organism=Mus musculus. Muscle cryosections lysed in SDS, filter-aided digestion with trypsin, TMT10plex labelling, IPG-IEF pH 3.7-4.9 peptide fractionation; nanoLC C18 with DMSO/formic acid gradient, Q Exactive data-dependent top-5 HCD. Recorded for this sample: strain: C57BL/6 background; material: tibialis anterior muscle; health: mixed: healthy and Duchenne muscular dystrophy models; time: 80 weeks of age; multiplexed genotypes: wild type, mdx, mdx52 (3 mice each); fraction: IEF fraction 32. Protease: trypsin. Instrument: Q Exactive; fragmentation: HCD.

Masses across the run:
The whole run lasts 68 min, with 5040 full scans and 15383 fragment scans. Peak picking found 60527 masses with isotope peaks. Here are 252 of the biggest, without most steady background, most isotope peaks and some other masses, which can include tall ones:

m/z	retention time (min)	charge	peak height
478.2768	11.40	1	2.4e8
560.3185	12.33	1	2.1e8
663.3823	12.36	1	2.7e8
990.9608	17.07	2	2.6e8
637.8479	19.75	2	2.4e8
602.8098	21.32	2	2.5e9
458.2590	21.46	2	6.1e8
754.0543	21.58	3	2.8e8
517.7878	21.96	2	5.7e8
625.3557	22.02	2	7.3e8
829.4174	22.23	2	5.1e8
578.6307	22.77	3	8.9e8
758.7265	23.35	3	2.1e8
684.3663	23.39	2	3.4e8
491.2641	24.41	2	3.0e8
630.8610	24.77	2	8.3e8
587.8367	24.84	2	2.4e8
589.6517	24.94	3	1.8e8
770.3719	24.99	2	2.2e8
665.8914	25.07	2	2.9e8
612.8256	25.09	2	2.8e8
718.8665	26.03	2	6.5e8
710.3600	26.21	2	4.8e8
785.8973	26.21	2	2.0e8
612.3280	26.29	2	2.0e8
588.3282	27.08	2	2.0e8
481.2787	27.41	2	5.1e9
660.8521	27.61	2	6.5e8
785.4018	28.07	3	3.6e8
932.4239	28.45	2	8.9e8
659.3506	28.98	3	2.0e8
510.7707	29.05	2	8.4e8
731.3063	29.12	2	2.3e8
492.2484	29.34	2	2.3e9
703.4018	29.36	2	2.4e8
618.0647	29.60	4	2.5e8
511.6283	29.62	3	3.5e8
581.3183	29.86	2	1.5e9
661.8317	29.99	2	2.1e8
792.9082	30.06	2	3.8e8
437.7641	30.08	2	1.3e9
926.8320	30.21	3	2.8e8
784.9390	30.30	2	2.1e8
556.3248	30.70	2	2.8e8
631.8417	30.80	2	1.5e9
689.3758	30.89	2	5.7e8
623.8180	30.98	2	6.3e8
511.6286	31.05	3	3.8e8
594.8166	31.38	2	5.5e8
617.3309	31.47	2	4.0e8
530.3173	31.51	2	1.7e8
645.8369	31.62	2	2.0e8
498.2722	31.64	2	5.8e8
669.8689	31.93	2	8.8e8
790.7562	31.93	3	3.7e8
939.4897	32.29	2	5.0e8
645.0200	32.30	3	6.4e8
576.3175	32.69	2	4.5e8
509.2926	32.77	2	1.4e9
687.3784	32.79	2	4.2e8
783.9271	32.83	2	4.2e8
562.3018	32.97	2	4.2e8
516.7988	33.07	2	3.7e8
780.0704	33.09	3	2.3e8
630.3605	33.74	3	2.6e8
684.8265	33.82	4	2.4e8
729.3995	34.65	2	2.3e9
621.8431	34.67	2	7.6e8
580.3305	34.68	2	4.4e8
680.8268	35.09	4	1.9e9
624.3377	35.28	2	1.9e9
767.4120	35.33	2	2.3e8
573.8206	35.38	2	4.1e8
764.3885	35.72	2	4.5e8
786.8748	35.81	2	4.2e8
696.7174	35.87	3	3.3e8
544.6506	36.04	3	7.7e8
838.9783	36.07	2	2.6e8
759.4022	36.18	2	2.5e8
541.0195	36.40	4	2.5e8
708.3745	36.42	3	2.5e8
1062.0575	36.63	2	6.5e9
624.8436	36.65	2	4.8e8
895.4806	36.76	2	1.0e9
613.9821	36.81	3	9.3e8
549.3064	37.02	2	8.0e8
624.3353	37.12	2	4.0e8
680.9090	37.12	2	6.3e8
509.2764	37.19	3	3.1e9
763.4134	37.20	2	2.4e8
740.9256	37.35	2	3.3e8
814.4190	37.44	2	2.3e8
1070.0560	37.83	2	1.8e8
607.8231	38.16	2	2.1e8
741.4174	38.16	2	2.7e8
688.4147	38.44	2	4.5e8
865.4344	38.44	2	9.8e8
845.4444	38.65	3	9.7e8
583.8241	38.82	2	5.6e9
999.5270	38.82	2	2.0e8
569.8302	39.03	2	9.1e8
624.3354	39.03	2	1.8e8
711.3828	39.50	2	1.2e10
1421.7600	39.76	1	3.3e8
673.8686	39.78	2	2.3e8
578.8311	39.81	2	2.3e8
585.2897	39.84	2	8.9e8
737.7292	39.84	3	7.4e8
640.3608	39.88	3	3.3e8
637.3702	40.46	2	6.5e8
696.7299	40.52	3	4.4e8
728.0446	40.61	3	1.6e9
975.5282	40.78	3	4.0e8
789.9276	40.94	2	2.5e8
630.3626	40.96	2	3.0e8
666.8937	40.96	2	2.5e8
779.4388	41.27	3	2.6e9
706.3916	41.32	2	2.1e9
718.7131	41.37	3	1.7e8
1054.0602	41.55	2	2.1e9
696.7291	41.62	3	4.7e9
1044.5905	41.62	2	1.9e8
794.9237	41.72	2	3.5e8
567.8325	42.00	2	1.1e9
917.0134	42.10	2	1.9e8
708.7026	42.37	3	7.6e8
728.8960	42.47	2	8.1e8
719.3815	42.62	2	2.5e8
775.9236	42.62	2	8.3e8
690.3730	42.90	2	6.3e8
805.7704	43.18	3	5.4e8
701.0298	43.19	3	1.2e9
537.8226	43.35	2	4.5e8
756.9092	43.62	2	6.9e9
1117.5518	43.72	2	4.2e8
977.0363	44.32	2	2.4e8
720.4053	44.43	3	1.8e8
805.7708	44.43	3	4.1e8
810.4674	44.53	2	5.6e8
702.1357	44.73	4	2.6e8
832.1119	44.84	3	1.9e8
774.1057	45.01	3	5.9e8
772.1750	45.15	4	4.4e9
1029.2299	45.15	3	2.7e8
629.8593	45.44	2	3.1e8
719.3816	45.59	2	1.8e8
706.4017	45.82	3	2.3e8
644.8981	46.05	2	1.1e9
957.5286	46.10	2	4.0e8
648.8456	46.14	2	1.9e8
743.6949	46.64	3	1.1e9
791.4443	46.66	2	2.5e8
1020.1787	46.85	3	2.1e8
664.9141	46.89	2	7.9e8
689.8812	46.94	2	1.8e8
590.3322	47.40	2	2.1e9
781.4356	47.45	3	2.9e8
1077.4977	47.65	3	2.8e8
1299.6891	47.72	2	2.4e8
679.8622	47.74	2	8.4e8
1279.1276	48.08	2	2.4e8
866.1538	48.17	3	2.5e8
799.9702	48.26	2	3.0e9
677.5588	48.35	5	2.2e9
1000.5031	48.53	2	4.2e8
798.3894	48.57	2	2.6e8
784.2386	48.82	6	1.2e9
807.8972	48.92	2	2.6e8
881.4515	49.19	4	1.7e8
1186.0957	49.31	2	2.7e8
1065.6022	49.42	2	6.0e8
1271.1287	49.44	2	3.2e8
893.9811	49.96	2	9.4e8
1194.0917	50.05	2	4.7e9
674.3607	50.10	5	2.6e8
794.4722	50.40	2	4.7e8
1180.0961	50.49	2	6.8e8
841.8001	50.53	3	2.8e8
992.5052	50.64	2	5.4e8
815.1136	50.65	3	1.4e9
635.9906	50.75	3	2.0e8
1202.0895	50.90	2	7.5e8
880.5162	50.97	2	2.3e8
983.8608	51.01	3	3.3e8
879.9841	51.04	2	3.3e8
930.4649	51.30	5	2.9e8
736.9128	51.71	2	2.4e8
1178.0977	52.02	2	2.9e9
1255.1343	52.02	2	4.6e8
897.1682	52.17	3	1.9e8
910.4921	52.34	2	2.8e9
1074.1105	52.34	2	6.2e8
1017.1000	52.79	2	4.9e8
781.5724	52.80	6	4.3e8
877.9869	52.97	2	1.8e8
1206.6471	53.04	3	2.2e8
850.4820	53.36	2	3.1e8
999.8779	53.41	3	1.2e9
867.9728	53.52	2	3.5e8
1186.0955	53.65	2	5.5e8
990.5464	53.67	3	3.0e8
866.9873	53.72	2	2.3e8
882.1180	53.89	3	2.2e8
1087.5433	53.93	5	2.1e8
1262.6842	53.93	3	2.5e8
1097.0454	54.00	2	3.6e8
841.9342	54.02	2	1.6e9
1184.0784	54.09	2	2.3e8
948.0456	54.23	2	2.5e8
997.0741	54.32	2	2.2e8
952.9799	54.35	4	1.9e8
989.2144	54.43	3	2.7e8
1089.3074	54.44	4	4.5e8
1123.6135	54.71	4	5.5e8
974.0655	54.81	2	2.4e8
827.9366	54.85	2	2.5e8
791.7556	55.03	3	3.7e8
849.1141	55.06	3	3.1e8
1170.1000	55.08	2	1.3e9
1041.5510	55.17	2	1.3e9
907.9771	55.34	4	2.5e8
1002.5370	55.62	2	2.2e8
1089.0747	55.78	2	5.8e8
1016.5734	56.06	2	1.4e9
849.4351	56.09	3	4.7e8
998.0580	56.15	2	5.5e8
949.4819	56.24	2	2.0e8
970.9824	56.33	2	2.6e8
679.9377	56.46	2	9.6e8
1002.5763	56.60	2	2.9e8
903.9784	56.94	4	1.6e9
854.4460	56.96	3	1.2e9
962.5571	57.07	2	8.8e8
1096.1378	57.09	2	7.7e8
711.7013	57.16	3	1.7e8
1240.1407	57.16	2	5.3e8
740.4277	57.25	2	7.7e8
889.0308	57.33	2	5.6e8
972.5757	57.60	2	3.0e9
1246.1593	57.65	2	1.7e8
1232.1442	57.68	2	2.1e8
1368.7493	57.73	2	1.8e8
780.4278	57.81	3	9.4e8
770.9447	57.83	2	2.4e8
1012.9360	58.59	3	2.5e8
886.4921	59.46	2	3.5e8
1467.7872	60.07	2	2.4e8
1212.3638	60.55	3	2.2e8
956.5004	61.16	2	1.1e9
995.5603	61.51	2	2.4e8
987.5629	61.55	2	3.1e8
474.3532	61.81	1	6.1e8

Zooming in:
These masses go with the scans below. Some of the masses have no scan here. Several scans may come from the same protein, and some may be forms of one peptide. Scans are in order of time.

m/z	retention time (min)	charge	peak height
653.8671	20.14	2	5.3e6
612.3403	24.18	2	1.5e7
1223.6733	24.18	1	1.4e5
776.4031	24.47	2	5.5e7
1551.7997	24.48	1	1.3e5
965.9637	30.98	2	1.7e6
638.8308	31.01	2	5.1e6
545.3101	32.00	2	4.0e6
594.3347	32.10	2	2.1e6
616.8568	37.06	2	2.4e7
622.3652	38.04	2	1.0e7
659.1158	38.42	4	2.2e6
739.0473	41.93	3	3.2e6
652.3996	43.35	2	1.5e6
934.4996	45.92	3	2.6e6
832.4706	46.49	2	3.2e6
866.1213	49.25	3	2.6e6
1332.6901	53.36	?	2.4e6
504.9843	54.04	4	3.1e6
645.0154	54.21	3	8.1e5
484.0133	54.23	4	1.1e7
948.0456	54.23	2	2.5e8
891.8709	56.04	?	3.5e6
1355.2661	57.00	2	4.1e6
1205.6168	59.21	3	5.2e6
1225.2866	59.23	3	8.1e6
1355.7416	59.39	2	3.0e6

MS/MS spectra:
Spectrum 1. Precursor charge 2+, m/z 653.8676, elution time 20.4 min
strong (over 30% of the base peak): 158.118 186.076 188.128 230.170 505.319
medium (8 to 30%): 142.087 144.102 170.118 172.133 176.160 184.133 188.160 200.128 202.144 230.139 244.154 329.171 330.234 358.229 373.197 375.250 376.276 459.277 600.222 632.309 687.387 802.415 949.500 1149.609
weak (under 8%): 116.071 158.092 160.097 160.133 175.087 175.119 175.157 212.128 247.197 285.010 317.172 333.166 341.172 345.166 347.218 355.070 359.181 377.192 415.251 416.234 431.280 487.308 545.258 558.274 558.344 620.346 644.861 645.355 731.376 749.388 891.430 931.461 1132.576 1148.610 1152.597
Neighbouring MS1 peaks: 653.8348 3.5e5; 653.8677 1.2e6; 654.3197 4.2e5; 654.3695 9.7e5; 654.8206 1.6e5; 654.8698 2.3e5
Suggested sequence: [+229.1629]-QTVEDEK[+229.1629] (99%)
Ions assigned: intact tag 230.170 | a1 330.234 | b1 358.229 | y1 376.276 | a2 431.280 | b2 459.277 | y2-H2O 487.308 | y2 505.319 | b3 558.344 | y3 620.346 | parent-H2O++ 644.861 | parent-NH3++ 645.355 | b4 687.387 | y4-H2O 731.376 | y4 749.388 | b5 802.415 | b6 931.461 | y6 949.500

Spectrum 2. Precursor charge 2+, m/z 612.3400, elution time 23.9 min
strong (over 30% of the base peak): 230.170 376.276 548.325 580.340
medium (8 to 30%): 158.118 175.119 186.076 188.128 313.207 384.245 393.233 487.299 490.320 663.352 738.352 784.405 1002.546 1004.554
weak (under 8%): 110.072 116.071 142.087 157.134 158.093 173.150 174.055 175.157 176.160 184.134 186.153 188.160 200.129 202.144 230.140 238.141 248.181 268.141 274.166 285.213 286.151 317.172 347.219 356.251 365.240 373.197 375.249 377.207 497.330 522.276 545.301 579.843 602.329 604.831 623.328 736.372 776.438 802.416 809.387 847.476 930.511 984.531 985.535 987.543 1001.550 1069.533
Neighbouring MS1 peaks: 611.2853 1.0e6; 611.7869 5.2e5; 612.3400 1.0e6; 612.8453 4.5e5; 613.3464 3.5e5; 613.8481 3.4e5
Suggested sequence: [+229.1629]-M[+15.9949]ALDGDK[+229.1629] (98%)
Ions assigned: intact tag 230.170 | y1 376.276 | b1 377.207 | b2-CH4SO 384.245 | b3-CH4SO 497.330 | y3 548.325 | parent-CH4SO++ 580.340 | y4 663.352 | y5 776.438 | b6-CH4SO 784.405 | y6 847.476

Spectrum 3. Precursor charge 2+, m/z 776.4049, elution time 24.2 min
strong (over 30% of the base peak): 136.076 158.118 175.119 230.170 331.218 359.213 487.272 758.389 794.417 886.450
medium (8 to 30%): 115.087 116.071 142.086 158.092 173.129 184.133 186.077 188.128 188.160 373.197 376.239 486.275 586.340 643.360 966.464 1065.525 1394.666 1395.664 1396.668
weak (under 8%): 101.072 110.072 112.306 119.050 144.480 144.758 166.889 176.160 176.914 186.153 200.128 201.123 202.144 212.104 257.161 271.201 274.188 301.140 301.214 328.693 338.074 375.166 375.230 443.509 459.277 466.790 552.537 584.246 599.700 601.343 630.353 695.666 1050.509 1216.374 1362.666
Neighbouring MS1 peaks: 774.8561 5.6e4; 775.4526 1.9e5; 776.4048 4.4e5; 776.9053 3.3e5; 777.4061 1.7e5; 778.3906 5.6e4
Suggested sequence: [+229.1629]-EQVGDQYQTVR (99%)
Ions assigned: immonium Q 101.072 | immonium Y 136.076 | y1-NH3 158.092 | int. TV-CO 173.129 | y1 175.119 | int. TV 201.123 | intact tag 230.170 | y2-NH3 257.161 | y2 274.188 | a1 331.218 | b1 359.213 | a2 459.277 | b2 487.272 | b3 586.340 | b4 643.360 | b5 758.389 | y6 794.417 | b6 886.450 | y8 966.464 | y9 1065.525

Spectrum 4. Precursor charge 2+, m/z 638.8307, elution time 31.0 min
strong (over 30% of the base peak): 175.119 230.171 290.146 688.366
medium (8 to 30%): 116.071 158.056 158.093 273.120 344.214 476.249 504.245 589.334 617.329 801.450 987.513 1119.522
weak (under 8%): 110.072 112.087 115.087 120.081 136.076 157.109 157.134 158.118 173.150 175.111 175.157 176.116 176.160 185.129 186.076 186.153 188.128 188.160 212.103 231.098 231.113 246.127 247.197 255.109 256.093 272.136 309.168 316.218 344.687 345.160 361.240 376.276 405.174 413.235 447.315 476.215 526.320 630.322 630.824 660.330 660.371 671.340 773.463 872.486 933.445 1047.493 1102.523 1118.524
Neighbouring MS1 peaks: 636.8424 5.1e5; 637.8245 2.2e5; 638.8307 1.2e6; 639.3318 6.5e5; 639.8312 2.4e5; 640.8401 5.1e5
Suggested sequence: [+229.1629]-NC[+57.0215]LALADDR (99%)
Ions assigned: immonium R-NH3 112.087 | y1-H2O 157.109 | int. LA-CO 157.134 | y1-NH3 158.093 | y1 175.119 | int. LA 185.129 | intact tag 230.171 | y2-H2O 272.136 | y2-NH3 273.120 | y2 290.146 | a1 316.218 | b1 344.214 | int. C[+57.0215]LA 345.160 | y3 405.174 | y4 476.215 | a2 476.249 | b2 504.245 | a3 589.334 | b3 617.329 | parent-NH3++ 630.322 | y6 660.330 | a4 660.371 | b4-NH3 671.340 | b4 688.366 | b5 801.450 | b6 872.486 | y8 933.445 | b7 987.513

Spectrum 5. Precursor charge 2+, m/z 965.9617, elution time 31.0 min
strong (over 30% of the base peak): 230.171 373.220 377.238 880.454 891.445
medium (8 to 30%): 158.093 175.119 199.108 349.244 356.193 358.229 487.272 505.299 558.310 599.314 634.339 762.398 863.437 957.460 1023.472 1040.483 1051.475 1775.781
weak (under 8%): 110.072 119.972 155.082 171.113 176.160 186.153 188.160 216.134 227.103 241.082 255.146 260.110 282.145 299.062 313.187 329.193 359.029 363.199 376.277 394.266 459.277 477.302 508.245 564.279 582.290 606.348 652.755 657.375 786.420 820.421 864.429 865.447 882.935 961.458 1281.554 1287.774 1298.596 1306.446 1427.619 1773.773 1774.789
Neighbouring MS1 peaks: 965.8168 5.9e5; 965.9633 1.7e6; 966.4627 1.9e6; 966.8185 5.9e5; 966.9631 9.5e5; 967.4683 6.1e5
Suggested sequence: [+229.1629]-FQEQEC[+57.0215]PPSPEPTR (99%)
Ions assigned: y1-NH3 158.093 | int. PT-CO 171.113 | y1 175.119 | int. PT 199.108 | int. PE 227.103 | intact tag 230.171 | int. PPS 282.145 | a1 349.244 | y3-NH3 356.193 | y3 373.220 | b1 377.238 | a2 477.302 | b2 505.299 | int. PPSPE 508.245 | y5-NH3 582.290 | y5 599.314 | a3 606.348 | b3 634.339 | b4 762.398 | y8-NH3 863.437 | y8 880.454 | b5 891.445 | parent-NH3++ 957.460 | a6 1023.472 | y9 1040.483 | b6 1051.475

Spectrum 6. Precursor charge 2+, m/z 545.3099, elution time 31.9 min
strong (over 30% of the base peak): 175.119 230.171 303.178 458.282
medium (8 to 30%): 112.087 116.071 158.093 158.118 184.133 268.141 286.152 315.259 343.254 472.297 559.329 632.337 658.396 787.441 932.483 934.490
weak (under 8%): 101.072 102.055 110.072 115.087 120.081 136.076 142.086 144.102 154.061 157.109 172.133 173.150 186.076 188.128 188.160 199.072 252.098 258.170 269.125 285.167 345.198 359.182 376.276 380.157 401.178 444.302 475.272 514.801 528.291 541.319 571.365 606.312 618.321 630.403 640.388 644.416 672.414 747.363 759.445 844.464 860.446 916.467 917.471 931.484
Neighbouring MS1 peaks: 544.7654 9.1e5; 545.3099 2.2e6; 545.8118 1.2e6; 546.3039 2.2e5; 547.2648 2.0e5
Suggested sequence: [+229.1629]-LESIDGAR (90%)
Ions assigned: immonium E 102.055 | immonium R-NH3 112.087 | y1-H2O 157.109 | y1-NH3 158.093 | y1 175.119 | intact tag 230.171 | y3-H2O 285.167 | y3-NH3 286.152 | y3 303.178 | a1 315.259 | b1 343.254 | y4-NH3 401.178 | a2 444.302 | b2 472.297 | b3-H2O 541.319 | b3 559.329 | y6 618.321 | a4 644.416 | b4 672.414 | y7 747.363 | a5 759.445 | b5 787.441 | b6 844.464

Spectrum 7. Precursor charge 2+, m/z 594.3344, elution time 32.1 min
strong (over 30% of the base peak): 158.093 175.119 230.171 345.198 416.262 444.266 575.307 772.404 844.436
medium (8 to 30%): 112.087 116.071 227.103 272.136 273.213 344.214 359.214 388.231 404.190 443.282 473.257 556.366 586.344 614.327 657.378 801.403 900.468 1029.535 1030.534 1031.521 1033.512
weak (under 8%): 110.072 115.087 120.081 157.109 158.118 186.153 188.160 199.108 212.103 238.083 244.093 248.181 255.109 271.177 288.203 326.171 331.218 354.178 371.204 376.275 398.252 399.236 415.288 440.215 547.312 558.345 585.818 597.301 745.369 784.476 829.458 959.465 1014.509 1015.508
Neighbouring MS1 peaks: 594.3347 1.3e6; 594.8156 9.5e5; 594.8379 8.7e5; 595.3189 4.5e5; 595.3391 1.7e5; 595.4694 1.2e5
Suggested sequence: [+229.1629]-ENIADQLR (99%)
Ions assigned: immonium R-NH3 112.087 | y1-H2O 157.109 | y1-NH3 158.093 | y1 175.119 | intact tag 230.171 | y2-NH3 271.177 | y2 288.203 | a1 331.218 | b1 359.214 | y3-H2O 398.252 | y3-NH3 399.236 | y3 416.262 | b2 473.257 | a3 558.345 | parent-NH3++ 585.818 | b3 586.344 | b4 657.378 | b5 772.404 | y7 829.458 | b6 900.468
Looks chimeric with: [+229.1629]-DVMPEVNR/2 at m/z 594.81, with y3 388.231 | b2 444.266 | b3 575.307 | y5 614.327 | y6 745.369 | b5 801.403 | y7 844.436 | b7 1014.509

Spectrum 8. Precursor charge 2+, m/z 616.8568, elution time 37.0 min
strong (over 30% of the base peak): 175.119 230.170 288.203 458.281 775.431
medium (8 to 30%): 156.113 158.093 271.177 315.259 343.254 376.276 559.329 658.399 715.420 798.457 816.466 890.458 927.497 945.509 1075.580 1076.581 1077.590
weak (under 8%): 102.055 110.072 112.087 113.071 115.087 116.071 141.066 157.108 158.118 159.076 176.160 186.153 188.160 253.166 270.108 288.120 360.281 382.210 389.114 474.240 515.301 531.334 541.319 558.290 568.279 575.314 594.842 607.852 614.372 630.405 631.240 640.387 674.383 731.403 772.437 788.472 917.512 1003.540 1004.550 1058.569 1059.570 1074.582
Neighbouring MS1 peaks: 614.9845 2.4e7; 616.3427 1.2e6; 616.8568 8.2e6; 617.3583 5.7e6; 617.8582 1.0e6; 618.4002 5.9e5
Suggested sequence: [+229.1629]-IDTVGTEIR (99%)
Ions assigned: immonium E 102.055 | immonium R-NH3 112.087 | int. GT-H2O 141.066 | y1-H2O 157.108 | y1-NH3 158.093 | int. GT 159.076 | y1 175.119 | intact tag 230.170 | int. GTE-H2O 270.108 | y2-NH3 271.177 | int. GTE 288.120 | y2 288.203 | a1 315.259 | b1 343.254 | b2 458.281 | a3 531.334 | b3-H2O 541.319 | y5-NH3 558.290 | b3 559.329 | y5 575.314 | parent-H2O++ 607.852 | a4 630.405 | b4-H2O 640.387 | b4 658.399 | y6 674.383 | b5 715.420 | y7 775.431 | a6 788.472 | b6-H2O 798.457 | b6 816.466 | y8 890.458 | a7 917.512 | b7-H2O 927.497 | b7 945.509

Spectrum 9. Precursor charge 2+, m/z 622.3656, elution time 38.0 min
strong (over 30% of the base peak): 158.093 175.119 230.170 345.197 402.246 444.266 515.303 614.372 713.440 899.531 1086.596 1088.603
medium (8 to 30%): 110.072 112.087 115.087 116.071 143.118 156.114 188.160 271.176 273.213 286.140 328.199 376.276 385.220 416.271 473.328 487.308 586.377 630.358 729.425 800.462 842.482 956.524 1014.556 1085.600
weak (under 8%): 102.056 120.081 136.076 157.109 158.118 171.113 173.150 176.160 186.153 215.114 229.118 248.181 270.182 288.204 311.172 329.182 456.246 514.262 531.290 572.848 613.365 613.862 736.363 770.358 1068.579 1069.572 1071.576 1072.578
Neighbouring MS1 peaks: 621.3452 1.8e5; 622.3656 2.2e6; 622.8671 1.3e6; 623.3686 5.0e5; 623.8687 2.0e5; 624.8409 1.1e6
Suggested sequence: [+229.1629]-DVAVVEGGLR (99%)
Ions assigned: immonium E 102.056 | immonium R-NH3 112.087 | int. VA-CO 143.118 | y1-H2O 157.109 | y1-NH3 158.093 | int. VA 171.113 | y1 175.119 | int. VE 229.118 | intact tag 230.170 | int. VAV 270.182 | y2-NH3 271.176 | int. VEG 286.140 | y2 288.204 | y3-NH3 328.199 | b1 345.197 | y4-NH3 385.220 | y4 402.246 | a2 416.271 | b2 444.266 | a3 487.308 | y5-NH3 514.262 | b3 515.303 | y5 531.290 | a4 586.377 | parent-H2O++ 613.365 | parent-H2O++ iso1 613.862 | b4 614.372 | y6 630.358 | b5 713.440 | y7 729.425 | y8 800.462 | b6 842.482 | y9 899.531 | b8 956.524

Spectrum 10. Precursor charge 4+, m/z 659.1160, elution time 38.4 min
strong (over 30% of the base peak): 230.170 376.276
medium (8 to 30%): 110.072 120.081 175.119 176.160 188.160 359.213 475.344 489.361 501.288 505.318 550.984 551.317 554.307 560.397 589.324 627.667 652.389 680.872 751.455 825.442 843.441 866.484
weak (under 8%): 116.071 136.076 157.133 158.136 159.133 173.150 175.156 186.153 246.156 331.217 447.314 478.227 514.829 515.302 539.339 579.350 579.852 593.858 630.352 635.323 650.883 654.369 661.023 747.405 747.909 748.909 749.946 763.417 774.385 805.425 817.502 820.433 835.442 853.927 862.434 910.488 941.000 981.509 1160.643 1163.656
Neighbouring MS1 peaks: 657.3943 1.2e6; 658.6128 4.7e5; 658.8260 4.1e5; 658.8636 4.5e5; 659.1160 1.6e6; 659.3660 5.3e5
Suggested sequence: [+229.1629]-EFEK[+229.1629]DK[+229.1629]ADDDVFEK[+229.1629] as its M+2 isotope (99%)
Ions assigned: immonium F 120.081 | intact tag 230.170 | a1 331.217 | b1 359.213 | y1 376.276 | y2 505.318 | b8+++ 550.984 | b8+++ iso1 551.317 | b5++ 554.307 | b9+++ 589.324 | b10+++ 627.667 | b3 635.323 | y3 652.389 | y4 751.455 | y10++ 820.433 | y5 866.484 | b10++ 941.000 | y6 981.509

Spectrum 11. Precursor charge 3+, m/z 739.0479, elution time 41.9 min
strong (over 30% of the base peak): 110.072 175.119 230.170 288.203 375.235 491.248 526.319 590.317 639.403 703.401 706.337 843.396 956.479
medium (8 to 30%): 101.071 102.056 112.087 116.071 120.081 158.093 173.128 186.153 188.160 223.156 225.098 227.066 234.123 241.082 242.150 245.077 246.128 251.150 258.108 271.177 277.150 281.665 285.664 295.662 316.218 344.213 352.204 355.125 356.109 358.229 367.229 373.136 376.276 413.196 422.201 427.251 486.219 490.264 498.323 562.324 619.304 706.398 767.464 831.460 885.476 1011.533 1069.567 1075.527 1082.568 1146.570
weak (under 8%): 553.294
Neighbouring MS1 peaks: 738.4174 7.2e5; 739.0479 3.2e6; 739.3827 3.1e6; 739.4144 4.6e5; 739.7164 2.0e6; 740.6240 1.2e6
Suggested sequence: [+229.1629]-NM[+15.9949]VLQEDAILHSEDSLR (99%)
Ions assigned: immonium Q 101.071 | immonium E 102.056 | immonium H 110.072 | immonium R-NH3 112.087 | y1-NH3 158.093 | y1 175.119 | int. LH-CO 223.156 | int. HS 225.098 | int. ED-H2O 227.066 | intact tag 230.170 | int. LQ 242.150 | int. ED 245.077 | int. LH 251.150 | int. QE 258.108 | y2-NH3 271.177 | y2 288.203 | a1 316.218 | b1 344.213 | int. QED-H2O 355.125 | int. QED 373.136 | y3 375.235 | y7-H2O++ 413.196 | y7++ 422.201 | b2-CH4SO 427.251 | int. LQED 486.219 | y4 490.264 | b2 491.248 | b3-CH4SO 526.319 | a3 562.324 | b3 590.317 | y5 619.304 | b4-CH4SO 639.403 | b4 703.401 | y6 706.337 | b5-CH4SO 767.464 | b5 831.460 | y7 843.396 | y8 956.479 | b7-CH4SO 1011.533 | y9 1069.567 | b7 1075.527 | b8-CH4SO 1082.568 | b8 1146.570

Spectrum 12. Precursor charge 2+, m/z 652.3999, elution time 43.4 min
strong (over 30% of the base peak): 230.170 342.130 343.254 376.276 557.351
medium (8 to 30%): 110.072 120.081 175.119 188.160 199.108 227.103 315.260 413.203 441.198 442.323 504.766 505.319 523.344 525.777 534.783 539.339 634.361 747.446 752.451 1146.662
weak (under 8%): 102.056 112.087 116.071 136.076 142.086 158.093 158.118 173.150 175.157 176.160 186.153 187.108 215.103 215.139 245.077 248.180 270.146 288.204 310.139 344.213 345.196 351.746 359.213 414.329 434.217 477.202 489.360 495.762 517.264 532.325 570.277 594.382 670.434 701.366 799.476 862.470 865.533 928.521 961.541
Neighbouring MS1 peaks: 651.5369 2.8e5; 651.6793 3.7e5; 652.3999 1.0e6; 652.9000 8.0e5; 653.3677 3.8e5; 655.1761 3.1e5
Suggested sequence: [+229.1629]-LVDIEEK[+229.1629] (95%)
Ions assigned: immonium E 102.056 | intact tag 230.170 | a1 315.260 | b1 343.254 | y1 376.276 | a2 414.329 | b2 442.323 | y2 505.319 | b3-H2O 539.339 | b3 557.351 | y3 634.361 | b4 670.434 | y4 747.446 | b5 799.476 | y5 862.470 | b6 928.521 | y6 961.541

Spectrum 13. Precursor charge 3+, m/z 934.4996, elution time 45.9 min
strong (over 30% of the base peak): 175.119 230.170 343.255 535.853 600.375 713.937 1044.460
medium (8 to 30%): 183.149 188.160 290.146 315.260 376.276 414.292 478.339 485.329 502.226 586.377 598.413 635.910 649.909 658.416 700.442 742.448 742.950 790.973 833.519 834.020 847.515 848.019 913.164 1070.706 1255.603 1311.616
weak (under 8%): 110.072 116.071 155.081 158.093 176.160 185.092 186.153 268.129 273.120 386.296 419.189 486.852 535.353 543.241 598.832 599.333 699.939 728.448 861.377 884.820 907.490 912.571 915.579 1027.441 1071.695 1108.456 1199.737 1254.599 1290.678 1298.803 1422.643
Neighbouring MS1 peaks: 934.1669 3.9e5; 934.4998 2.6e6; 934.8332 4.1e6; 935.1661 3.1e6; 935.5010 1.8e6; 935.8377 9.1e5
Suggested sequence: [+229.1629]-LAALK[+229.1629]DEVQGPIPSTQEM[+15.9949]EDR (99%)
Ions assigned: int. GP 155.081 | y1-NH3 158.093 | y1 175.119 | int. PS 185.092 | intact tag 230.170 | y2-NH3 273.120 | y2 290.146 | a1 315.260 | b1 343.255 | a2 386.296 | b2 414.292 | y3 419.189 | b5++ 478.339 | b3 485.329 | y4-CH4SO 502.226 | b6++ 535.853 | int. PSTQE 543.241 | int. LK[+229.1629]D 586.377 | b4 598.413 | b7++ 600.375 | b8++ 649.909 | b9++ 713.937 | b10++ 742.448 | b10++ iso1 742.950 | b11++ 790.973 | b12++ 847.515 | b12++ iso1 848.019 | parent-CH4SO+++ 913.164 | y9-CH4SO 1044.460 | b6 1070.706 | y9 1108.456 | b7 1199.737 | y11-CH4SO 1254.599 | y11-CH4SO iso1 1255.603 | b8 1298.803 | y12-CH4SO 1311.616

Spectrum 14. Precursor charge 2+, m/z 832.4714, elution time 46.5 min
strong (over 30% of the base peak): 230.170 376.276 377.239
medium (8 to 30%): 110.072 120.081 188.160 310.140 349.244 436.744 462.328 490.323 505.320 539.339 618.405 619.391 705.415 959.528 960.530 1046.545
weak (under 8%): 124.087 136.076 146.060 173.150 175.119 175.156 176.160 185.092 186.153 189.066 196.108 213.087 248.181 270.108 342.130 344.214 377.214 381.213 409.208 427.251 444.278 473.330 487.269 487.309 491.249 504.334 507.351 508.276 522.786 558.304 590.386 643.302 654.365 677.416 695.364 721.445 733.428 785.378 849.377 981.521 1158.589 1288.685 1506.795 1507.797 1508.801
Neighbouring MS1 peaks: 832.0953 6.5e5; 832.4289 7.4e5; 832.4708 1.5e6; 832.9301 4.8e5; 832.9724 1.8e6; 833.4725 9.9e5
Suggested sequence: [+229.1629]-FIQSPEDLEK[+229.1629] (99%)
Ions assigned: immonium F 120.081 | int. SP 185.092 | intact tag 230.170 | int. PED 342.130 | a1 349.244 | y1 376.276 | b1 377.239 | a2 462.328 | y2-H2O 487.309 | b2 490.323 | y2 505.320 | a3 590.386 | y3 618.405 | a4 677.416 | b4 705.415 | y4 733.428 | y6 959.528 | b7 1046.545

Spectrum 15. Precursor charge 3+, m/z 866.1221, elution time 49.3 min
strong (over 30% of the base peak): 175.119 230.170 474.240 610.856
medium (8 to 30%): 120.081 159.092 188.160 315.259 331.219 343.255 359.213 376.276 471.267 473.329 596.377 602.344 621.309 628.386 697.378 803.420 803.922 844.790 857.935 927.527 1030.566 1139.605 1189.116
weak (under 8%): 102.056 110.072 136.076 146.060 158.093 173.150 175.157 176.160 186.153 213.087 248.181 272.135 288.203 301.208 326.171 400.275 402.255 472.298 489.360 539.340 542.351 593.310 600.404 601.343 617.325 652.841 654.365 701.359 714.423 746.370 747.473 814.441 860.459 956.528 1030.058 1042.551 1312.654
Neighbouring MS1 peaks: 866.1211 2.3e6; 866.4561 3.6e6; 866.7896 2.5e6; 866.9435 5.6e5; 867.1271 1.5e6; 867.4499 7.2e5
Suggested sequence: [+229.1629]-EDFPQK[+229.1629]W[+3.9949]PDLLTEM[+15.9949]VNR (40%)
Ions assigned: immonium E 102.056 | immonium F 120.081 | y1-NH3 158.093 | immonium W 159.092 | y1 175.119 | intact tag 230.170 | y2-NH3 272.135 | int. PDL 326.171 | a1 331.219 | b1 359.213 | y4-CH4SO 471.267 | b2 474.240 | a3 593.310 | b6++ 602.344 | b3 621.309 | b7++ 697.378 | y6-CH4SO 701.359 | b9++ 803.420 | b9++ iso1 803.922 | y7-CH4SO 814.441 | parent-CH4SO+++ 844.790 | y8-CH4SO 927.527 | y9-CH4SO 1042.551 | y10-CH4SO 1139.605

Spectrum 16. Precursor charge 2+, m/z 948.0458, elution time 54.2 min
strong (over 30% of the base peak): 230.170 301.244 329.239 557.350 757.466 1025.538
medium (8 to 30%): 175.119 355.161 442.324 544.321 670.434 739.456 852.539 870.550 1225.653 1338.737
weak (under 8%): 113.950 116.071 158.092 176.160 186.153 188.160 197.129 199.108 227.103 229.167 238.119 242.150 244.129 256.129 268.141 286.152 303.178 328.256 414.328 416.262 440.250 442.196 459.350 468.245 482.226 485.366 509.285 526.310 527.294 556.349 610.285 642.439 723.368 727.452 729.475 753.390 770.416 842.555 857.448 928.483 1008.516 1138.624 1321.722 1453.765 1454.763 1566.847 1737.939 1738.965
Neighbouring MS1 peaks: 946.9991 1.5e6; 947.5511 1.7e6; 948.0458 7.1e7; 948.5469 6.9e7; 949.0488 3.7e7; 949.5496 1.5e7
Suggested sequence: [+229.1629]-VLDISIPASPEQIQR (99%)
Ions assigned: y1-NH3 158.092 | y1 175.119 | int. PE-CO 199.108 | int. PE 227.103 | intact tag 230.170 | int. PAS-H2O 238.119 | int. QI 242.150 | int. PAS 256.129 | y2-NH3 286.152 | a1 301.244 | y2 303.178 | b1 329.239 | int. PEQ 355.161 | a2 414.328 | y3 416.262 | int. SPEQ 442.196 | b2 442.324 | int. PEQI 468.245 | int. PASPE 482.226 | y4-H2O 526.310 | y4-NH3 527.294 | y4 544.321 | b3 557.350 | int. PASPEQ 610.285 | a4 642.439 | b4 670.434 | a5 729.475 | b5-H2O 739.456 | y6-NH3 753.390 | b5 757.466 | y6 770.416 | a6 842.555 | b6-H2O 852.539 | y7 857.448 | b6 870.550 | y8 928.483 | y9-NH3 1008.516 | y9 1025.538 | y10 1138.624 | y11 1225.653 | y12-NH3 1321.722 | y12 1338.737 | y13 1453.765 | y13 iso1 1454.763 | y14 1566.847

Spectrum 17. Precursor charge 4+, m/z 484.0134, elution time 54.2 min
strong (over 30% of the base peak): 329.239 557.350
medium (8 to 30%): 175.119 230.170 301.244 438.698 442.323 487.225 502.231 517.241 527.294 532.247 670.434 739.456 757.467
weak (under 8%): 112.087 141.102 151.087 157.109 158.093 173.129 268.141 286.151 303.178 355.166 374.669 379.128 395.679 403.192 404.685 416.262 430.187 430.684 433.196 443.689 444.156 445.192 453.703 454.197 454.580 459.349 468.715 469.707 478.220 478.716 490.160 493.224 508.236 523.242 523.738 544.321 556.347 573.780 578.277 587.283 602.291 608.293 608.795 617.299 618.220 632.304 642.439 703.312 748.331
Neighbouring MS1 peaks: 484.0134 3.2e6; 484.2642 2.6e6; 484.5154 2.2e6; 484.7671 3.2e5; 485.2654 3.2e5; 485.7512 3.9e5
Relative to scan 16, this peptide measures about 37.95 Da heavier. The peaks in common include that scan's b2, b3, b4, b5, y1, y2, y3 and y4.
Suggested sequence: [+229.1629]-VLDISIPASPEQIQR plus a calcium ion in place of two protons (+37.947 Da), site not determined (90%)
Ions assigned: immonium R-NH3 112.087 | y1-H2O 157.109 | y1-NH3 158.093 | y1 175.119 | intact tag 230.170 | y2-NH3 286.151 | a1 301.244 | y2 303.178 | b1 329.239 | y6-H2O++ 395.679 | y6++ 404.685 | y3 416.262 | b2 442.323 | y9-H2O++ 523.242 | y9-NH3++ 523.738 | y4-NH3 527.294 | y9++ 532.247 | y4 544.321 | b3 557.350 | y11++ 632.304 | a4 642.439 | b4 670.434 | b5-H2O 739.456 | b5 757.467

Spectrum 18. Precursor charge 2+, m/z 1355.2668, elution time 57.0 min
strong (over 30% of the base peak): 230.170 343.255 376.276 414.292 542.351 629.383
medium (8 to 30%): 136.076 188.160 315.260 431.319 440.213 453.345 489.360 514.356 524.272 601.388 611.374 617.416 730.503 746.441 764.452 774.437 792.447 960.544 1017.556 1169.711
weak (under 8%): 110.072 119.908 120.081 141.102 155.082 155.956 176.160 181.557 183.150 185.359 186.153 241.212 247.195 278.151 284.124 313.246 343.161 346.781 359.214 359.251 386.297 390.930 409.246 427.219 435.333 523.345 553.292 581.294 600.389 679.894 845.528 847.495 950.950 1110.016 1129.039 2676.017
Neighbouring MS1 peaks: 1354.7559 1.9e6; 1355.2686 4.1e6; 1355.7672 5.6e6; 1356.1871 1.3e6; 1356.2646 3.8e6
Suggested sequence: [+229.1629]-LAQSYPAGPPTLDPINDLQLK[+229.1629] (99%)
Ions assigned: immonium Y 136.076 | int. GP 155.082 | intact tag 230.170 | a1 315.260 | int. IND 343.161 | b1 343.255 | y1-NH3 359.251 | y1 376.276 | a2 386.297 | int. PPTL 409.246 | b2 414.292 | int. PTLD 427.219 | int. DPIN 440.213 | y2 489.360 | a3 514.356 | int. PPTLD 524.272 | b3 542.351 | y3-NH3 600.389 | a4 601.388 | b4-H2O 611.374 | y3 617.416 | b4 629.383 | y4 730.503 | a5 764.452 | b5-H2O 774.437 | b5 792.447 | y5 845.528 | b7 960.544 | b8 1017.556 | y8 1169.711

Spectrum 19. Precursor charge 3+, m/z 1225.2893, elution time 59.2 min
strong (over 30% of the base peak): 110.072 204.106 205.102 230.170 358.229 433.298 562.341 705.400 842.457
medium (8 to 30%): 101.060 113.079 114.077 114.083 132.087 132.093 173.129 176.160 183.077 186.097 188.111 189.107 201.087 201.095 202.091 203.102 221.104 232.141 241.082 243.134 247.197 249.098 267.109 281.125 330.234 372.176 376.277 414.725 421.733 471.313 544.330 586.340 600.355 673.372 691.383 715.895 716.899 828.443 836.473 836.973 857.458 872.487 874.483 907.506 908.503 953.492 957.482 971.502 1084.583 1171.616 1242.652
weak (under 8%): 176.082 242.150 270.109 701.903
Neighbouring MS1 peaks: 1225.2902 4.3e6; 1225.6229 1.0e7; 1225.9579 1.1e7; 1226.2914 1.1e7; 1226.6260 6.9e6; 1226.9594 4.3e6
Suggested sequence: [+229.1629]-QVEQEK[+229.1629]C[+57.0215]ELQ[+0.9840]AALEEAEASLEHEEGK[+229.1629] as its M+1 isotope (40%) or [+229.1629]-QVEQ[+0.9840]EK[+229.1629]C[+57.0215]ELQAALEEAEASLEHEEGK[+229.1629] as its M+1 isotope (30%) or [+229.1629]-QVEQEK[+229.1629]C[+57.0215]ELQAALEEAEASLEHEEGK[+229.1629] as its M+2 isotope (10%) or [+229.1629]-QVEQEK[+229.1629]C[+57.0215]EIQAALEEAEASLEHEEGK[+229.1629] as its M+2 isotope (10%)
Ions assigned for the first candidate: immonium H 110.072 | intact tag 230.170 | a1 330.234 | b1 358.229 | int. ELQ[+0.9840] 372.176 | y1 376.277 | y5++ 414.725 | y2 433.298 | y3-H2O 544.330 | y3 562.341 | b3 586.340 | y4-H2O 673.372 | y4 691.383 | y5 828.443 | b10-H2O++ 857.458 | y6 957.482

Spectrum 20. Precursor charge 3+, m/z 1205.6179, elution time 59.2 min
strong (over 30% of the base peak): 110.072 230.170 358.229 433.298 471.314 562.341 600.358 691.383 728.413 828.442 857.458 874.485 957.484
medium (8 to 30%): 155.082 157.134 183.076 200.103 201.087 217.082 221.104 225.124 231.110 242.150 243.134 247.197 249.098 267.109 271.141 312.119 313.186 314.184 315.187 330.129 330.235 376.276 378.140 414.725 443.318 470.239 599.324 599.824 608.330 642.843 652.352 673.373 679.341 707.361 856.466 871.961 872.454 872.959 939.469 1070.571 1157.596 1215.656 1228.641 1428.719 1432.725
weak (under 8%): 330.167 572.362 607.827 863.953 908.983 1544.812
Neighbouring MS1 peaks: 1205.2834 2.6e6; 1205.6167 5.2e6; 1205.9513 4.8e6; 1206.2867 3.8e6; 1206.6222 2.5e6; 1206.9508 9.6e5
Suggested sequence: [+229.1629]-QIDQEK[+229.1629]SELQASLEEAEASLEHEEGK[+229.1629] (75%) or [+229.1629]-QVEQEK[+229.1629]CELQAALEEAEASLEHEEGK[+229.1629] (5%) or [+229.1629]-QVEQEK[+229.1629]CEIQAALEEAEASLEHEEGK[+229.1629] (5%)
Ions assigned for the first candidate: immonium H 110.072 | int. EA-H2O 183.076 | int. QA 200.103 | int. EA 201.087 | int. SE 217.082 | int. EL-H2O 225.124 | intact tag 230.170 | int. LQ 242.150 | int. EL 243.134 | int. EH-H2O 249.098 | int. EH 267.109 | int. EEA-H2O 312.119 | int. LQA 313.186 | int. EEA 330.129 | int. SEL 330.167 | a1 330.235 | b1 358.229 | y1 376.276 | y5++ 414.725 | y2 433.298 | a2 443.318 | y6-H2O++ 470.239 | b2 471.314 | y3 562.341 | y4-H2O 673.373 | y10++ 679.341 | y4 691.383 | y5 828.442 | b11-NH3++ 856.466 | y6-H2O 939.469 | y6 957.484 | y7 1070.571 | y8 1157.596 | y9 1228.641 | y11 1428.719

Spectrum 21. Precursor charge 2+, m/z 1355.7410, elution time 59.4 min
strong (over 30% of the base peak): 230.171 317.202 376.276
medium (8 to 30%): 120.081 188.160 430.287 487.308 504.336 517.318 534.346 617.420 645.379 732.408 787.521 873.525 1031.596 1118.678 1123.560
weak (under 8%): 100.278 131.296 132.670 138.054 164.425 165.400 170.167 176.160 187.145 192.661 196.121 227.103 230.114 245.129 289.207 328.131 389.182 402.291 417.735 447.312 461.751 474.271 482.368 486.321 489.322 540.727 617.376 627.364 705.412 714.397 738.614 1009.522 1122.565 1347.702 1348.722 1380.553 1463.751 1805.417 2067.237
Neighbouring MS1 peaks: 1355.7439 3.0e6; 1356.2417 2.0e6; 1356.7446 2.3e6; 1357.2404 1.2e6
Suggested sequence: [+229.1629]-SLSQSFENLLDEPAYGLIQK[+229.1629] (99%)
Ions assigned: immonium F 120.081 | int. EP 227.103 | intact tag 230.171 | a1 289.207 | b1 317.202 | y1 376.276 | int. PAYG 389.182 | a2 402.291 | b2 430.287 | y2-H2O 486.321 | y2-NH3 487.308 | a3 489.322 | y2 504.336 | b3 517.318 | y3 617.420 | b4-H2O 627.364 | b4 645.379 | b5-H2O 714.397 | b5 732.408 | y5 787.521 | y8 1118.678 | b8 1122.565 | b10 1348.722 | b11 1463.751

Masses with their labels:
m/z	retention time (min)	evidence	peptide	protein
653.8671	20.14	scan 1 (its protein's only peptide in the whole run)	[+229.1629]-QTVEDEK[+229.1629]	Hspa2 (rests on one peptide)
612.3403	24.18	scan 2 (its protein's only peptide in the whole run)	[+229.1629]-M[+15.9949]ALDGDK[+229.1629]	Prr33 (rests on one peptide)
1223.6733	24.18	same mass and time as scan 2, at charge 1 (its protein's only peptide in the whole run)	[+229.1629]-M[+15.9949]ALDGDK[+229.1629]	Prr33 (rests on one peptide)
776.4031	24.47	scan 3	[+229.1629]-EQVGDQYQTVR	Lamb2
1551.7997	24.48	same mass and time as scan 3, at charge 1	[+229.1629]-EQVGDQYQTVR	Lamb2
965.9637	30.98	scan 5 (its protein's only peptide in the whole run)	[+229.1629]-FQEQEC[+57.0215]PPSPEPTR	Rras2 (rests on one peptide)
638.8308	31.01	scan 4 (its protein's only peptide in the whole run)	[+229.1629]-NC[+57.0215]LALADDR	Macroh2a1 (rests on one peptide)
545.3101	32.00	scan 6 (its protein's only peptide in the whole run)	[+229.1629]-LESIDGAR	Gatd1 (rests on one peptide)
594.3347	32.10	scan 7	[+229.1629]-ENIADQLR	Golgb1
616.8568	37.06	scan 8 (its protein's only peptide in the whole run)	[+229.1629]-IDTVGTEIR	Myoc (rests on one peptide)
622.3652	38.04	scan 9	[+229.1629]-DVAVVEGGLR	Skic2
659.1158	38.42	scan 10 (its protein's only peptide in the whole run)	[+229.1629]-EFEK[+229.1629]DK[+229.1629]ADDDVFEK[+229.1629] as its M+2 isotope	Eif4g3 (rests on one peptide)
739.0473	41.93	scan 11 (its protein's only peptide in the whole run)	[+229.1629]-NM[+15.9949]VLQEDAILHSEDSLR	Borcs7 (rests on one peptide)
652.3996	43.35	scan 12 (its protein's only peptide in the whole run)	[+229.1629]-LVDIEEK[+229.1629]	Sycp2 (or a close relative) (rests on one peptide)
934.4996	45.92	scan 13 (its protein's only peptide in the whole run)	[+229.1629]-LAALK[+229.1629]DEVQGPIPSTQEM[+15.9949]EDR	Zfyve19 (rests on one peptide)
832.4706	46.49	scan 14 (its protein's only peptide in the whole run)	[+229.1629]-FIQSPEDLEK[+229.1629]	Gsta1 (or a close relative) (rests on one peptide)
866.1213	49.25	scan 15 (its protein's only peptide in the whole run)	[+229.1629]-EDFPQK[+229.1629]W[+3.9949]PDLLTEM[+15.9949]VNR (only a guess)	Cse1l, if the peptide is right (rests on one peptide)
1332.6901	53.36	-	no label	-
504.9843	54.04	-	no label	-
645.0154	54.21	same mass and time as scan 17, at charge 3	[+229.1629]-VLDISIPASPEQIQR with a calcium ion in place of two protons (+37.947 Da); the site is not settled	Lamb2
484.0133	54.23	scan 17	[+229.1629]-VLDISIPASPEQIQR with a calcium ion in place of two protons (+37.947 Da); the site is not settled	Lamb2
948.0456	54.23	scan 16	[+229.1629]-VLDISIPASPEQIQR	Lamb2
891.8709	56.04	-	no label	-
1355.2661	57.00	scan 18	[+229.1629]-LAQSYPAGPPTLDPINDLQLK[+229.1629]	Skic2
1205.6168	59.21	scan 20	[+229.1629]-QIDQEK[+229.1629]SELQASLEEAEASLEHEEGK[+229.1629] (uncertain)	Myh4, if the peptide is right
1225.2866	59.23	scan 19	[+229.1629]-QVEQEK[+229.1629]C[+57.0215]ELQ[+0.9840]AALEEAEASLEHEEGK[+229.1629] as its M+1 isotope (I or L uncertain)	Myh2 (or a close relative)
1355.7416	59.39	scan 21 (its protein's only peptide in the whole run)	[+229.1629]-SLSQSFENLLDEPAYGLIQK[+229.1629]	Tbc1d15 (rests on one peptide)

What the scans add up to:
- Scans 3, 16 and 17: 2 peptides of Laminin subunit beta-2 (Lamb2, Q61292). These scans cover residues 1541-1555 and 1705-1715 of its 1799 residues.
- Scans 9 and 18: 2 peptides of Superkiller complex protein 2 (Skic2, Q6NZR5). These scans cover residues 969-999 of its 1244 residues.